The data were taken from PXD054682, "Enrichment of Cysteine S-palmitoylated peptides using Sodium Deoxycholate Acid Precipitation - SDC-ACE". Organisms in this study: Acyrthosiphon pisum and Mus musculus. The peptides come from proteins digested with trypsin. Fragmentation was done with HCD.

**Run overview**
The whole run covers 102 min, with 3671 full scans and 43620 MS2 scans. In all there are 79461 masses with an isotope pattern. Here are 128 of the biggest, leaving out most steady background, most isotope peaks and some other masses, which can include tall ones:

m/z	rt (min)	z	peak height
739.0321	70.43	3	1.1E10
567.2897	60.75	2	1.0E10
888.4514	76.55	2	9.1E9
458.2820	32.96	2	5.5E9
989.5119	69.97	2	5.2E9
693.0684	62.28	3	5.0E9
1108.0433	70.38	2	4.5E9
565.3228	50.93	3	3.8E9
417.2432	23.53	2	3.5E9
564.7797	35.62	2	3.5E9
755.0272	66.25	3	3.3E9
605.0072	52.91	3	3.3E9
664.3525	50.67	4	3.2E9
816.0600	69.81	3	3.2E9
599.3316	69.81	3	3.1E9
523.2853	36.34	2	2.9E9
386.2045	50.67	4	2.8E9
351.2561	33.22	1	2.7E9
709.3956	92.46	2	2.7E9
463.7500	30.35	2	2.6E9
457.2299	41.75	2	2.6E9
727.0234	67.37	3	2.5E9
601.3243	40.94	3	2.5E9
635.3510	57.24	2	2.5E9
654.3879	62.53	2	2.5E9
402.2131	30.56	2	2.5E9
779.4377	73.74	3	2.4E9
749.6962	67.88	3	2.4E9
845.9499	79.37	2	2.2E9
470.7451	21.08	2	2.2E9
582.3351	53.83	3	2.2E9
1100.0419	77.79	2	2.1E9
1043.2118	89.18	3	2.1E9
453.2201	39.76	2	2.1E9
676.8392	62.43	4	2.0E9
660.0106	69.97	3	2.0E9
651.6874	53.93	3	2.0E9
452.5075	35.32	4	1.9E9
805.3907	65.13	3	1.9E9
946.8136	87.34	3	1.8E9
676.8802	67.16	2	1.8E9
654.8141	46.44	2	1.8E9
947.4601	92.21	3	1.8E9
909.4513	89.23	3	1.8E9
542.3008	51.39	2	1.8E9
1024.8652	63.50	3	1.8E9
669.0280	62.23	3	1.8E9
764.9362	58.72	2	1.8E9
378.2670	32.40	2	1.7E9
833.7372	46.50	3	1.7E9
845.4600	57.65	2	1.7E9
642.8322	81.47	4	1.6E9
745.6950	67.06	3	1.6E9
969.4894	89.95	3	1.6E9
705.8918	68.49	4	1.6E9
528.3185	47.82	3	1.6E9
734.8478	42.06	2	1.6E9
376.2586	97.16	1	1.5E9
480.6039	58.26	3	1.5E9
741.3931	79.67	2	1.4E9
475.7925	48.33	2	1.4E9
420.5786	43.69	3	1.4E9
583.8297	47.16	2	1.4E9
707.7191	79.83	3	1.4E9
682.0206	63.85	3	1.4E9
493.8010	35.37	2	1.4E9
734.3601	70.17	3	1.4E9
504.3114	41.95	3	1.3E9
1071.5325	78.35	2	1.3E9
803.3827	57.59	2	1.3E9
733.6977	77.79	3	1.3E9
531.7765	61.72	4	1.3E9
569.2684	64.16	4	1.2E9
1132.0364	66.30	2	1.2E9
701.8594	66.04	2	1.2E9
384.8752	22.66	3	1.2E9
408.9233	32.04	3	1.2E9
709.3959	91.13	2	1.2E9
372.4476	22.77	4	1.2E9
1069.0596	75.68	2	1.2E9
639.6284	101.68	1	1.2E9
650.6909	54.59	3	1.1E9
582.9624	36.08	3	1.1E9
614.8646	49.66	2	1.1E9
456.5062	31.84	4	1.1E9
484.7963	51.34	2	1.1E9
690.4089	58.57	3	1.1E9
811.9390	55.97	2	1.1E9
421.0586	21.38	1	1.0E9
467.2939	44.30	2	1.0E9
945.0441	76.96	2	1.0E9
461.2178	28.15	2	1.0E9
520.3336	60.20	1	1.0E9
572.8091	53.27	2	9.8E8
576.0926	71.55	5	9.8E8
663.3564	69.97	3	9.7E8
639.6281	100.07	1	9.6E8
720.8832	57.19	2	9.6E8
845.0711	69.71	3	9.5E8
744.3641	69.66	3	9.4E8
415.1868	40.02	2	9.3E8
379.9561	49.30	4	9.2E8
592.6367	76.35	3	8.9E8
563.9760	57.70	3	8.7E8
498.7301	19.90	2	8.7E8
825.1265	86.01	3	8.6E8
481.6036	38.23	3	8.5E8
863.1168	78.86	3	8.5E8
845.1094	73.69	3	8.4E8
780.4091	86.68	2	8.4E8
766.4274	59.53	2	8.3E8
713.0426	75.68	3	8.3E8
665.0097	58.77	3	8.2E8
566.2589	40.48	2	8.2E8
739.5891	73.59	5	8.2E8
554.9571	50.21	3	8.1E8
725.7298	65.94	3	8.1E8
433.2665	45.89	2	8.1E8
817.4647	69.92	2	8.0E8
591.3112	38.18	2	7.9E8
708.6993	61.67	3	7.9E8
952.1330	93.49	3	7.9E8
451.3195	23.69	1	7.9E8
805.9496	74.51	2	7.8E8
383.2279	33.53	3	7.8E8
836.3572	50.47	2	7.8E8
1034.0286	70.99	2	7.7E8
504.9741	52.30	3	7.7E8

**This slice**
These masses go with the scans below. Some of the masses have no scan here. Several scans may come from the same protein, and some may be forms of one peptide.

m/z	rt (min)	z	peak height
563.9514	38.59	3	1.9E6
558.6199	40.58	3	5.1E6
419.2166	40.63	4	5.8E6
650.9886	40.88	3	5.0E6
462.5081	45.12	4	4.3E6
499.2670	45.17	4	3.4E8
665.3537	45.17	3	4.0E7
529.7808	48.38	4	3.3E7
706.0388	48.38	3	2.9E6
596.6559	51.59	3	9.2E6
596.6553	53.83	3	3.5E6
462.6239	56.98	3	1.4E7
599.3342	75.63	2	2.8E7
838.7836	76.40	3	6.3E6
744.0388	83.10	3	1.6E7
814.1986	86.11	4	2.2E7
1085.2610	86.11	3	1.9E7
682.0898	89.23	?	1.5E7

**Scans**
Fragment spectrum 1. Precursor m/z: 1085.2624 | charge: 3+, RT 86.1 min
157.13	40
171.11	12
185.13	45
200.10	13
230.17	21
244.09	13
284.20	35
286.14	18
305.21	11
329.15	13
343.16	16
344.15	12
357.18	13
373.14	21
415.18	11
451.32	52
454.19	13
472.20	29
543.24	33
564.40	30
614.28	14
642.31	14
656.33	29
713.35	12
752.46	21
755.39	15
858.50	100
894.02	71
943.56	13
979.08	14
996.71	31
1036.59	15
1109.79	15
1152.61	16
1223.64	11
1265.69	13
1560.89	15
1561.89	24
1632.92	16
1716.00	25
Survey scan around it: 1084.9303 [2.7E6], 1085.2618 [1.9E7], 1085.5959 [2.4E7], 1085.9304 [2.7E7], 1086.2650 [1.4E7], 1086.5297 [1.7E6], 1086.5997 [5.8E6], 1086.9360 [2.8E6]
Identified fragments: 451.32 y1, 564.40 y2, 996.71 y3, 1109.79 y4, 752.46 y7(2+), 1716.00 y9, 858.50 y9(2+), 894.02 y10(2+), 943.56 y11(2+), 979.08 y12(2+), 1036.59 y13(2+), 185.13 b2, 284.20 b3, 656.33 b7, 755.39 b8, 157.13 a2, 171.11 VA internal, 200.10 AQ internal, 244.09 AGD internal, 286.14 VDA internal, 329.15 AQE internal, 343.16 VAGD internal, 344.15 DEV internal, 357.18 QEV internal, 373.14 AGDE internal, 415.18 DEVA internal, 472.20 QEVD internal, 305.21 intact tag
Rank 1: AIVAGDEVAQEVDAVAPDC(+57.02)SFLK(+304.21)IK(+304.21)
Posterior probability: 99%
Alternative assignments: none found
From: Acyl-coenzyme A synthetase ACSM2, mitochondrial (Acsm2, Q8K0L3)

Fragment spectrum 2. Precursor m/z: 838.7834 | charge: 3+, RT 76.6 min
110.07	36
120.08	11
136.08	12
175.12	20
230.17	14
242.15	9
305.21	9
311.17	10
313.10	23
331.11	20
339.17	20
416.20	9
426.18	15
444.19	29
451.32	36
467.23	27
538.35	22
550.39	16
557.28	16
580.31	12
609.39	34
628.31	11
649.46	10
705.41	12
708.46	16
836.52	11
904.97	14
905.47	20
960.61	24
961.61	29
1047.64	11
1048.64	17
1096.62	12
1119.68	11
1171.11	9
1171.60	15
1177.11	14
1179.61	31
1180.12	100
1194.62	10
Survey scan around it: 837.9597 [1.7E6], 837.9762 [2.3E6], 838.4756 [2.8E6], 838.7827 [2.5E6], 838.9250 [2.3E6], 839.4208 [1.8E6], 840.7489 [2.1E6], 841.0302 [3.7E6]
Identified fragments: 175.12 y1, 904.97 y15(2+), 705.41 b4, 136.08 Y immonium, 305.21 intact tag, 905.47 y15(2+) iso1
Rank 1: (+304.21)-TGLEIREIYGQTETGLIC(+57.02)R at M+1
Posterior probability: 55%
Alternative assignments: none found
From: Acyl-coenzyme A synthetase ACSM2, mitochondrial (Acsm2, Q8K0L3), if the peptide is right

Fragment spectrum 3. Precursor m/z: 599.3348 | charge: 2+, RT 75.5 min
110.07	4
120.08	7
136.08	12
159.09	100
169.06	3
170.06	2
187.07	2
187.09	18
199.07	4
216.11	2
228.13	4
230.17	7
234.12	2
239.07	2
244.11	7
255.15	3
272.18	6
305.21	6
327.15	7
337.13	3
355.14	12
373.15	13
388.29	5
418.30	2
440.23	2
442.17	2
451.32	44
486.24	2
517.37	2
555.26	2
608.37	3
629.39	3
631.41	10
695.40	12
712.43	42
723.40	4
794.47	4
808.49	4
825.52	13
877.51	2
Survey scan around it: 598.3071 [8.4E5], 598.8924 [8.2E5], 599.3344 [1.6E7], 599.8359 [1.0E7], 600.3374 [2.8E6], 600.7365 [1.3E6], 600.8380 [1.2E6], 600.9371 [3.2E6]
Identified fragments: 451.32 y1, 712.43 y3, 825.52 y4, 187.07 b2, 373.15 b3, 486.24 b4, 695.40 y3-NH3, 808.49 y4-NH3, 169.06 b2-H2O, 355.14 b3-H2O, 216.11 GW-CO internal, 228.13 LN internal, 244.11 GW internal, 120.08 F immonium, 159.09 W immonium, 305.21 intact tag
Rank 1: EGWLNFK(+304.21)
Posterior probability: 90%
Alternative assignments: none found
From: Acyl-coenzyme A synthetase ACSM2, mitochondrial (Acsm2, Q8K0L3)

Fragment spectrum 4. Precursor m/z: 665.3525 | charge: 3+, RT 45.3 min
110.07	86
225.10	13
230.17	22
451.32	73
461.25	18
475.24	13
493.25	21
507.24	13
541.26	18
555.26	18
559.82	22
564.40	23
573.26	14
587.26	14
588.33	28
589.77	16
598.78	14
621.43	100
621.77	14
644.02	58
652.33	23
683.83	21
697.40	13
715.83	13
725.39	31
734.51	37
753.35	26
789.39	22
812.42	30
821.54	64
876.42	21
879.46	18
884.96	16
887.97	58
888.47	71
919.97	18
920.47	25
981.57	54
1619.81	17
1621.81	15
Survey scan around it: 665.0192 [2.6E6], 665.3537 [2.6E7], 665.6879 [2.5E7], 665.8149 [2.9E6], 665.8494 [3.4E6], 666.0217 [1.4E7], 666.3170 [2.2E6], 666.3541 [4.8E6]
Identified fragments: 451.32 y1, 564.40 y2, 621.43 y3, 734.51 y4, 821.54 y5, 981.57 y6, 559.82 y7(2+), 652.33 b3, 789.39 b4, 876.42 b5, 507.24 b6(2+), 587.26 b7(2+), 715.83 b10(2+), 588.33 b3-CH4SO, 725.39 b4-CH4SO, 812.42 b5-CH4SO, 621.77 b8-H2O(2+), 644.02 parent-CH4SO(3+), 225.10 HS internal, 110.07 H immonium
Rank 1: (+304.21)-M(+15.99)AEHSHC(+57.02)SLGIK(+304.21)
Posterior probability: 99%
Alternative assignments: none found
From: Acyl-coenzyme A synthetase ACSM2, mitochondrial (Acsm2, Q8K0L3)

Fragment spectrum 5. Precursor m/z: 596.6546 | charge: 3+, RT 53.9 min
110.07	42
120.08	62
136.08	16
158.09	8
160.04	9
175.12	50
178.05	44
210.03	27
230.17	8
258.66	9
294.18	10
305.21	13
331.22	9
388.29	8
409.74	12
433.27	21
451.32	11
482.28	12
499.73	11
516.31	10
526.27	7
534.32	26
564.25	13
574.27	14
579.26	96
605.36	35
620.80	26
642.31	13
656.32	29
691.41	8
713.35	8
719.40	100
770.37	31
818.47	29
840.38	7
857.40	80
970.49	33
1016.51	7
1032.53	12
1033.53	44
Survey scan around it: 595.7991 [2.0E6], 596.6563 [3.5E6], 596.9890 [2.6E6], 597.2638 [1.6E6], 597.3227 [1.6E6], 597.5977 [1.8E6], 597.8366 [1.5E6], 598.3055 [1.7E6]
Identified fragments: 175.12 y1, 482.28 y4, 642.31 y5, 713.35 y6, 770.37 y7, 857.40 y8, 970.49 y9, 433.27 b1, 534.32 b2, 605.36 b3, 719.40 b4, 818.47 b5, 158.09 y1-NH3, 840.38 y8-NH3, 526.27 y10-H2O(2+), 516.31 b2-H2O, 691.41 a4, 110.07 H immonium, 305.21 intact tag
Rank 1: (+304.21)-QTANVLSGAC(+57.02)GLHR
Posterior probability: 99%
Alternative assignments: none found
From: Acyl-coenzyme A synthetase ACSM2, mitochondrial (Acsm2, Q8K0L3)

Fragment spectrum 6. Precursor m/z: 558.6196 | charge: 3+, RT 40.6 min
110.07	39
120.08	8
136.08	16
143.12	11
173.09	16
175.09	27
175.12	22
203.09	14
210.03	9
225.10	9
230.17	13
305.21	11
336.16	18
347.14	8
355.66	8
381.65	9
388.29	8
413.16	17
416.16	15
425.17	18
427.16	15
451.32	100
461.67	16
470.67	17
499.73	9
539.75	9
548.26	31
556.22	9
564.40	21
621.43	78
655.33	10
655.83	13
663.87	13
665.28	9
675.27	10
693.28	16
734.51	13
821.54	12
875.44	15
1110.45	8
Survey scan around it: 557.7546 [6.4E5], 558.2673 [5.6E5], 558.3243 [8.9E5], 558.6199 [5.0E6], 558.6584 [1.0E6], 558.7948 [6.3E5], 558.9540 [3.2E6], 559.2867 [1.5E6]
Against scan 4, this peptide measures about 320.20 Da lighter. Recurring here: that scan's y1, y2, y3, y4 and y5. Shifted by that mass, divided by the ion's charge: scan 4's b5 to 556.22, b6(2+) to 347.14, b7(2+) to 427.16.
Identified fragments: 451.32 y1, 564.40 y2, 621.43 y3, 734.51 y4, 821.54 y5, 203.09 b2, 556.22 b5, 693.28 b6, 347.14 b6(2+), 427.16 b7(2+), 470.67 b8(2+), 1110.45 b10, 675.27 b6-H2O, 461.67 b8-H2O(2+), 175.09 a2, 665.28 a6, 225.10 HS internal, 110.07 H immonium, 305.21 intact tag
Rank 1: MAEHSHC(+57.02)SLGIK(+304.21)
Posterior probability: 99%
Alternative assignments: none found
From: Acyl-coenzyme A synthetase ACSM2, mitochondrial (Acsm2, Q8K0L3)

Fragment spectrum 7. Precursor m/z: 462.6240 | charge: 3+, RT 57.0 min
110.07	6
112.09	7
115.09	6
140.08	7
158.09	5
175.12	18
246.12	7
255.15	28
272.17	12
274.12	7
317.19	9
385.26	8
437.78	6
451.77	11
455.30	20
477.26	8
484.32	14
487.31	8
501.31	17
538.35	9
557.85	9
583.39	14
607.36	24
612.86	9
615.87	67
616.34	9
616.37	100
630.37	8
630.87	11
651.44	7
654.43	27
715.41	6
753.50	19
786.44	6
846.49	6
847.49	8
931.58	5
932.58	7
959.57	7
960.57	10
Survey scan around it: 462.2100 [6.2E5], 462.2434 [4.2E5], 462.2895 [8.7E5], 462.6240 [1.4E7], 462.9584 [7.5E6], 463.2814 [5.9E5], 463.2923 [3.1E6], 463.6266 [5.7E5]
Identified fragments: 175.12 y1, 272.17 y2, 385.26 y3, 484.32 y4, 583.39 y5, 654.43 y6, 753.50 y7, 455.30 y8(2+), 477.26 b2, 317.19 b3(2+), 451.77 b6(2+), 501.31 b7(2+), 557.85 b8(2+), 158.09 y1-NH3, 255.15 y2-NH3, 616.34 b3-NH3, 715.41 b4-NH3, 786.44 b5-NH3, 112.09 R-NH3 immonium
Rank 1: (+304.21)-GDRVAVVLPR
Posterior probability: 99%
Alternative assignments: none found
From: Acyl-coenzyme A synthetase ACSM2, mitochondrial (Acsm2, Q8K0L3)

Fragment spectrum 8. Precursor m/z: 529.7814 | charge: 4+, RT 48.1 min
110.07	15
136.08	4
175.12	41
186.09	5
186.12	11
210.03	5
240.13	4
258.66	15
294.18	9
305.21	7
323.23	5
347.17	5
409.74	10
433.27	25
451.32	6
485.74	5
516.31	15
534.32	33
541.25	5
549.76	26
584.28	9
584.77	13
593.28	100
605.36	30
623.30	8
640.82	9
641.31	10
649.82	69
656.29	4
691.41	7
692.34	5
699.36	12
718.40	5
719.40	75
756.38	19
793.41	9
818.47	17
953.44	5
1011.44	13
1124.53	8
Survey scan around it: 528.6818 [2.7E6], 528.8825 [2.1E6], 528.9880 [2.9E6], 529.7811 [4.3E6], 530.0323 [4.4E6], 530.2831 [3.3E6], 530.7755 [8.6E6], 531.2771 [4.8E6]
Relative to scan 5, the neutral mass is about 328.15 Da heavier. Recurring here: scan 5's b1, b2, b3, b4, b5 and y1.
Identified fragments: 175.12 y1, 347.17 y3, 485.74 y8(2+), 549.76 y10(2+), 593.28 y11(2+), 649.82 y12(2+), 699.36 y13(2+), 756.38 y14(2+), 433.27 b1, 534.32 b2, 605.36 b3, 719.40 b4, 818.47 b5, 623.30 y5-NH3, 793.41 y7-NH3, 953.44 y8-NH3, 541.25 y10-NH3(2+), 584.28 y11-H2O(2+), 584.77 y11-NH3(2+), 640.82 y12-H2O(2+), 641.31 y12-NH3(2+), 516.31 b2-H2O, 691.41 a4, 186.09 AN internal, 110.07 H immonium, 305.21 intact tag
Rank 1: (+304.21)-QTANVLSGAC(+57.02)GLHRGDR
Posterior probability: 99%
Alternative assignments: none found
From: Acyl-coenzyme A synthetase ACSM2, mitochondrial (Acsm2, Q8K0L3)

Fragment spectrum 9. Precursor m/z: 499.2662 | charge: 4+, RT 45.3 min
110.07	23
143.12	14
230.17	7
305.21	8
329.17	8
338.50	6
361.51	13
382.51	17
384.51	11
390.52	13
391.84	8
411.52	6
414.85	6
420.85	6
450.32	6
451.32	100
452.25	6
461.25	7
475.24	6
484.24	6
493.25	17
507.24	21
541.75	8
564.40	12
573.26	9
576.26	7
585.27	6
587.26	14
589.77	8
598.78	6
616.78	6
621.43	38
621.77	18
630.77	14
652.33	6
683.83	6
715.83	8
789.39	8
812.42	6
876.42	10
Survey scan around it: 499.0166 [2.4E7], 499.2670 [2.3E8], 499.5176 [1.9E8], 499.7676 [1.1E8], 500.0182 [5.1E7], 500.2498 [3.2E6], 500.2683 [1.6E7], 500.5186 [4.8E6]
The same neutral mass as scan 4, at another charge and at about the same time. Recurring here: that scan's b4, b5, b6(2+), b7(2+), b10(2+), y1, y2 and y3.
Identified fragments: 451.32 y1, 564.40 y2, 621.43 y3, 452.25 b1, 652.33 b3, 789.39 b4, 876.42 b5, 507.24 b6(2+), 338.50 b6(3+), 587.26 b7(2+), 391.84 b7(3+), 630.77 b8(2+), 420.85 b8(3+), 715.83 b10(2+), 812.42 b5-CH4SO, 621.77 b8-H2O(2+), 110.07 H immonium, 305.21 intact tag
Rank 1: (+304.21)-M(+15.99)AEHSHC(+57.02)SLGIK(+304.21)
Posterior probability: 99%
Alternative assignments: none found
From: Acyl-coenzyme A synthetase ACSM2, mitochondrial (Acsm2, Q8K0L3)

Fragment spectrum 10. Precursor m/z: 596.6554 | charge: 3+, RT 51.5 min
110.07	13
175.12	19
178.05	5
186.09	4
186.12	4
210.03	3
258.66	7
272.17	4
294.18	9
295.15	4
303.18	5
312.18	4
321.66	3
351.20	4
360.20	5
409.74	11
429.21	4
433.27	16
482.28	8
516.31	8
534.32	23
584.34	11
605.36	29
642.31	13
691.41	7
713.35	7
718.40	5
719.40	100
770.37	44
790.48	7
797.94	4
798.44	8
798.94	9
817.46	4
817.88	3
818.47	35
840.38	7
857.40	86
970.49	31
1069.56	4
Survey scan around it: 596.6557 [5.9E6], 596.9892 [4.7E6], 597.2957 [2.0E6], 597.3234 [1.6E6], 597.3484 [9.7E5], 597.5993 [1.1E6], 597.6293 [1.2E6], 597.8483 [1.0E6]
The same precursor as scan 5, but 2 min earlier. Recurring here: scan 5's b5, y1, y4, y5, y6, y7, y8 and y9.
Identified fragments: 175.12 y1, 312.18 y2, 482.28 y4, 642.31 y5, 321.66 y5(2+), 713.35 y6, 770.37 y7, 857.40 y8, 429.21 y8(2+), 970.49 y9, 1069.56 y10, 433.27 b1, 534.32 b2, 605.36 b3, 719.40 b4, 818.47 b5, 295.15 y2-NH3, 840.38 y8-NH3, 516.31 b2-H2O, 691.41 a4, 790.48 a5, 186.09 AN internal, 110.07 H immonium
Rank 1: (+304.21)-QTANVLSGAC(+57.02)GLHR
Posterior probability: 99%
Alternative assignments: none found
From: Acyl-coenzyme A synthetase ACSM2, mitochondrial (Acsm2, Q8K0L3)

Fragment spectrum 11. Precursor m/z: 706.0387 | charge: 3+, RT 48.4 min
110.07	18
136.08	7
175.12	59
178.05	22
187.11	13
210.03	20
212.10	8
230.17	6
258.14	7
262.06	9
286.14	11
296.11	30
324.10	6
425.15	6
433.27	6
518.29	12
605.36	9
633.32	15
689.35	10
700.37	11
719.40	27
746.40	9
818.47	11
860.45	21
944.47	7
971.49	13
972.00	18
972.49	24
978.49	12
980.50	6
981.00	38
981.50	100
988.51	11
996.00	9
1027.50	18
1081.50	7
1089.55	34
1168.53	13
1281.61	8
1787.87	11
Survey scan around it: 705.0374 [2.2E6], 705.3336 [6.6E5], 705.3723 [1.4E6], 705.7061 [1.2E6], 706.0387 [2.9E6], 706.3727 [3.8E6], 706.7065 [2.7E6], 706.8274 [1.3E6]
Same neutral mass as scan 8, in a different charge state and at about the same time. Recurring here: that scan's b1, b3, b4, b5 and y1.
Identified fragments: 175.12 y1, 433.27 b1, 605.36 b3, 719.40 b4, 818.47 b5, 1081.50 y10-NH3, 1168.53 y11-NH3, 1281.61 y12-NH3, 700.37 parent-NH3(3+), 258.14 LSG internal, 110.07 H immonium
Rank 1: (+304.21)-QTANVLSGAC(+57.02)GLHRGDR
Posterior probability: 90%
Alternative assignments: none found
From: Acyl-coenzyme A synthetase ACSM2, mitochondrial (Acsm2, Q8K0L3)

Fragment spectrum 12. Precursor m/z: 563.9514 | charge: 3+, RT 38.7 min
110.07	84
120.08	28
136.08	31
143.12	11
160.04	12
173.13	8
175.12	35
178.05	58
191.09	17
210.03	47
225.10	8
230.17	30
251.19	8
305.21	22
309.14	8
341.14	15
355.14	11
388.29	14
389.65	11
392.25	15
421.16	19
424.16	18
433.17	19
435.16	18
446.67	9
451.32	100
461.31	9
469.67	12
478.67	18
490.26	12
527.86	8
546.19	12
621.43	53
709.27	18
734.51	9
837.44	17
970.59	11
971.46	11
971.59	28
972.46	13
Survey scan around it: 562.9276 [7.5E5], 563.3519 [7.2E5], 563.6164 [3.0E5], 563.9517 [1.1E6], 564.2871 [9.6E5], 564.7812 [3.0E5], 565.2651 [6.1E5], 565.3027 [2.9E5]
Against scan 4, this peptide measures about 304.20 Da lighter. The peaks in common include scan 4's y1, y3 and y4. Moved by the same mass, divided by the ion's charge: that scan's b6(2+) to 355.14, b7(2+) to 435.16.
Identified fragments: 451.32 y1, 621.43 y3, 734.51 y4, 709.27 b6, 355.14 b6(2+), 435.16 b7(2+), 478.67 b8(2+), 469.67 b8-H2O(2+), 191.09 a2, 110.07 H immonium, 305.21 intact tag
Rank 1: M(+15.99)AEHSHC(+57.02)SLGIK(+304.21)
Posterior probability: 75%
Alternative assignments: none found
From: Acyl-coenzyme A synthetase ACSM2, mitochondrial (Acsm2, Q8K0L3), if the peptide is right

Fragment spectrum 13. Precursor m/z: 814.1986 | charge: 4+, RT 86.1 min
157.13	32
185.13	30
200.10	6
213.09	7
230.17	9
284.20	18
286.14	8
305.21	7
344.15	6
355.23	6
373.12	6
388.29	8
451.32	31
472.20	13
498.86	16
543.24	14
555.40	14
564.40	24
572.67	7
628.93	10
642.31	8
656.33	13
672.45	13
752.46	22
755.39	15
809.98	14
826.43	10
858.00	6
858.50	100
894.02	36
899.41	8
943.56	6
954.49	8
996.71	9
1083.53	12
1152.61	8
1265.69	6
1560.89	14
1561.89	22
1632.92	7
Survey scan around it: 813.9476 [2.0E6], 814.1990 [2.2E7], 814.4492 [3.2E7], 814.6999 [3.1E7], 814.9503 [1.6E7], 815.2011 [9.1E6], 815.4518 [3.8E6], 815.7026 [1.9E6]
The same neutral mass as scan 1, at another charge and at about the same time. Shared peaks include scan 1's b8, y1, y2, y3, y7(2+), y9(2+), y10(2+) and y11(2+).
Identified fragments: 451.32 y1, 564.40 y2, 996.71 y3, 498.86 y3(2+), 555.40 y4(2+), 628.93 y5(2+), 672.45 y6(2+), 752.46 y7(2+), 809.98 y8(2+), 858.50 y9(2+), 572.67 y9(3+), 894.02 y10(2+), 943.56 y11(2+), 185.13 b2, 284.20 b3, 355.23 b4, 656.33 b7, 755.39 b8, 826.43 b9, 954.49 b10, 1083.53 b11, 157.13 a2, 200.10 AQ internal, 213.09 PD internal, 286.14 VDA internal, 344.15 DEV internal, 373.12 PDC(+57.02) internal, 472.20 QEVD internal, 305.21 intact tag
Rank 1: AIVAGDEVAQEVDAVAPDC(+57.02)SFLK(+304.21)IK(+304.21)
Posterior probability: 99%
Alternative assignments: none found
From: Acyl-coenzyme A synthetase ACSM2, mitochondrial (Acsm2, Q8K0L3)

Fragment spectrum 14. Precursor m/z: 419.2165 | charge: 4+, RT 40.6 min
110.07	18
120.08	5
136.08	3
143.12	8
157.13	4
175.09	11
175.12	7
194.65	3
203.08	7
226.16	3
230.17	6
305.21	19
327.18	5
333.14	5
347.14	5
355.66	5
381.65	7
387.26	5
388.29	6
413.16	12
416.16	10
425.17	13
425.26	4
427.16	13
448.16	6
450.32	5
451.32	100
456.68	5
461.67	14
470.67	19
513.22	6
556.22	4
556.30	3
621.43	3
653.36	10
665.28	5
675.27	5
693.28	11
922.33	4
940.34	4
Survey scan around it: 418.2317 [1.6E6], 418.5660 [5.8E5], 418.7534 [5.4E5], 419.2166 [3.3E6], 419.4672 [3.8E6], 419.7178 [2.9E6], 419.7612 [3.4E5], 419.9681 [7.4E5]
Same neutral mass as scan 6, in a different charge state and at about the same time. Recurring here: scan 6's b2, b5, b6, b6(2+), b7(2+), b8(2+), y1 and y3.
Identified fragments: 451.32 y1, 226.16 y1(2+), 621.43 y3, 203.08 b2, 556.22 b5, 693.28 b6, 347.14 b6(2+), 427.16 b7(2+), 940.34 b8, 470.67 b8(2+), 675.27 b6-H2O, 922.33 b8-H2O, 461.67 b8-H2O(2+), 175.09 a2, 665.28 a6, 110.07 H immonium, 305.21 intact tag
Rank 1: MAEHSHC(+57.02)SLGIK(+304.21)
Posterior probability: 99%
Alternative assignments: none found
From: Acyl-coenzyme A synthetase ACSM2, mitochondrial (Acsm2, Q8K0L3)

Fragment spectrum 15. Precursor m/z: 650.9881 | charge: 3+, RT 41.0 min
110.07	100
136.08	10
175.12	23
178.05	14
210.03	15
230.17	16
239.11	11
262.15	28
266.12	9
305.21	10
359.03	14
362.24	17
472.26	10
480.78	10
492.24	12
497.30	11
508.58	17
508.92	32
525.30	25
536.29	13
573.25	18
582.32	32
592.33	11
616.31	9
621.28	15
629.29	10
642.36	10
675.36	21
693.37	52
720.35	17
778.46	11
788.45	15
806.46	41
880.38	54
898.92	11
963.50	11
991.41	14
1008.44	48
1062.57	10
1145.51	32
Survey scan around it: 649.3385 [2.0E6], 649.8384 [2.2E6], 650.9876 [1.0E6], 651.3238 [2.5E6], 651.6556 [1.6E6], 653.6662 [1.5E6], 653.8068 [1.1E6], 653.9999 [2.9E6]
Identified fragments: 175.12 y1, 262.15 y2, 492.24 y4, 621.28 y5, 720.35 y6, 880.38 y7, 1008.44 y8, 573.25 y9(2+), 592.33 b3, 693.37 b4, 806.46 b5, 472.26 b6(2+), 536.29 b7(2+), 616.31 b8(2+), 991.41 y8-NH3, 675.36 b4-H2O, 788.45 b5-H2O, 778.46 a5, 266.12 HQ internal, 110.07 H immonium, 305.21 intact tag
Rank 1: (+304.21)-EASTIHQC(+57.02)VETESR
Posterior probability: 99%
Alternative assignments: none found
From: Acyl-coenzyme A synthetase ACSM2, mitochondrial (Acsm2, Q8K0L3)

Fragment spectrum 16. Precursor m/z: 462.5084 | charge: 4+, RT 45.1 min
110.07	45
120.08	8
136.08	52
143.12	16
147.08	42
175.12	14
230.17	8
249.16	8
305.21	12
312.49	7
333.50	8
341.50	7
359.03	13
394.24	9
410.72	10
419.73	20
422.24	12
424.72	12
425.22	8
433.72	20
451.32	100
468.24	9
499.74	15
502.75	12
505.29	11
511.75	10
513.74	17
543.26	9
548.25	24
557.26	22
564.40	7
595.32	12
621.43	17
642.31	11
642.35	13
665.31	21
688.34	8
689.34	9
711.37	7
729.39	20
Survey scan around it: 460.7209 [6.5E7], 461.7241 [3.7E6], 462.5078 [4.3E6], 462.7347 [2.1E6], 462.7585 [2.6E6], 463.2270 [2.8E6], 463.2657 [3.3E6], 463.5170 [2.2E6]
Against scan 6, the neutral mass is about 173.17 Da heavier. Recurring here: scan 6's y1, y2 and y3. Moved by the same mass, divided by the ion's charge: that scan's b5 to 729.39 (b4 here), b6(2+) to 433.72 (b5(2+) here), b7(2+) to 513.74 (b6(2+) here), b8(2+) to 557.26 (b7(2+) here).
Identified fragments: 451.32 y1, 564.40 y2, 621.43 y3, 505.29 b2, 642.35 b3, 729.39 b4, 433.72 b5(2+), 513.74 b6(2+), 557.26 b7(2+), 642.31 b9(2+), 711.37 b4-H2O, 424.72 b5-H2O(2+), 548.25 b7-H2O(2+), 110.07 H immonium, 305.21 intact tag
Rank 1: (+304.21)-AEHSHC(+57.02)SLGIK(+304.21)
Posterior probability: 99%
Alternative assignments: none found
From: Acyl-coenzyme A synthetase ACSM2, mitochondrial (Acsm2, Q8K0L3)

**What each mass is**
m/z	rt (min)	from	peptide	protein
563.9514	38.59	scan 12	M(+15.99)AEHSHC(+57.02)SLGIK(+304.21) (uncertain)	Acsm2, if the peptide is right
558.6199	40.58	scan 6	MAEHSHC(+57.02)SLGIK(+304.21)	Acsm2
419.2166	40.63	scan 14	MAEHSHC(+57.02)SLGIK(+304.21)	Acsm2
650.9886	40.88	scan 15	(+304.21)-EASTIHQC(+57.02)VETESR	Acsm2
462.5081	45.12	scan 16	(+304.21)-AEHSHC(+57.02)SLGIK(+304.21)	Acsm2
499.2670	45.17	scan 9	(+304.21)-M(+15.99)AEHSHC(+57.02)SLGIK(+304.21)	Acsm2
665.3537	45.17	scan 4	(+304.21)-M(+15.99)AEHSHC(+57.02)SLGIK(+304.21)	Acsm2
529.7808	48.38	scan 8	(+304.21)-QTANVLSGAC(+57.02)GLHRGDR	Acsm2
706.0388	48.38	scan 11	(+304.21)-QTANVLSGAC(+57.02)GLHRGDR	Acsm2
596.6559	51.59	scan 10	(+304.21)-QTANVLSGAC(+57.02)GLHR	Acsm2
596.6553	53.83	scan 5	(+304.21)-QTANVLSGAC(+57.02)GLHR	Acsm2
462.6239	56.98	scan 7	(+304.21)-GDRVAVVLPR	Acsm2
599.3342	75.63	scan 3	EGWLNFK(+304.21)	Acsm2
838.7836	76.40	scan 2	(+304.21)-TGLEIREIYGQTETGLIC(+57.02)R at M+1 (uncertain)	Acsm2, if the peptide is right
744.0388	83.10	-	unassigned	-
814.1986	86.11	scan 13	AIVAGDEVAQEVDAVAPDC(+57.02)SFLK(+304.21)IK(+304.21)	Acsm2
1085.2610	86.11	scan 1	AIVAGDEVAQEVDAVAPDC(+57.02)SFLK(+304.21)IK(+304.21)	Acsm2
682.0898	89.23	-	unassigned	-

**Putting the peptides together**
- Scans 1, 3, 4, 5, 6, 7, 8, 9, 10, 11, 13, 14, 15 and 16: 8 peptides of Acyl-coenzyme A synthetase ACSM2, mitochondrial (Acsm2, Q8K0L3). These scans cover residues 92-115, 156-180, 189-195, 200-213 and 230-241 of its 575 residues. Scans 2 and 12 may belong here too.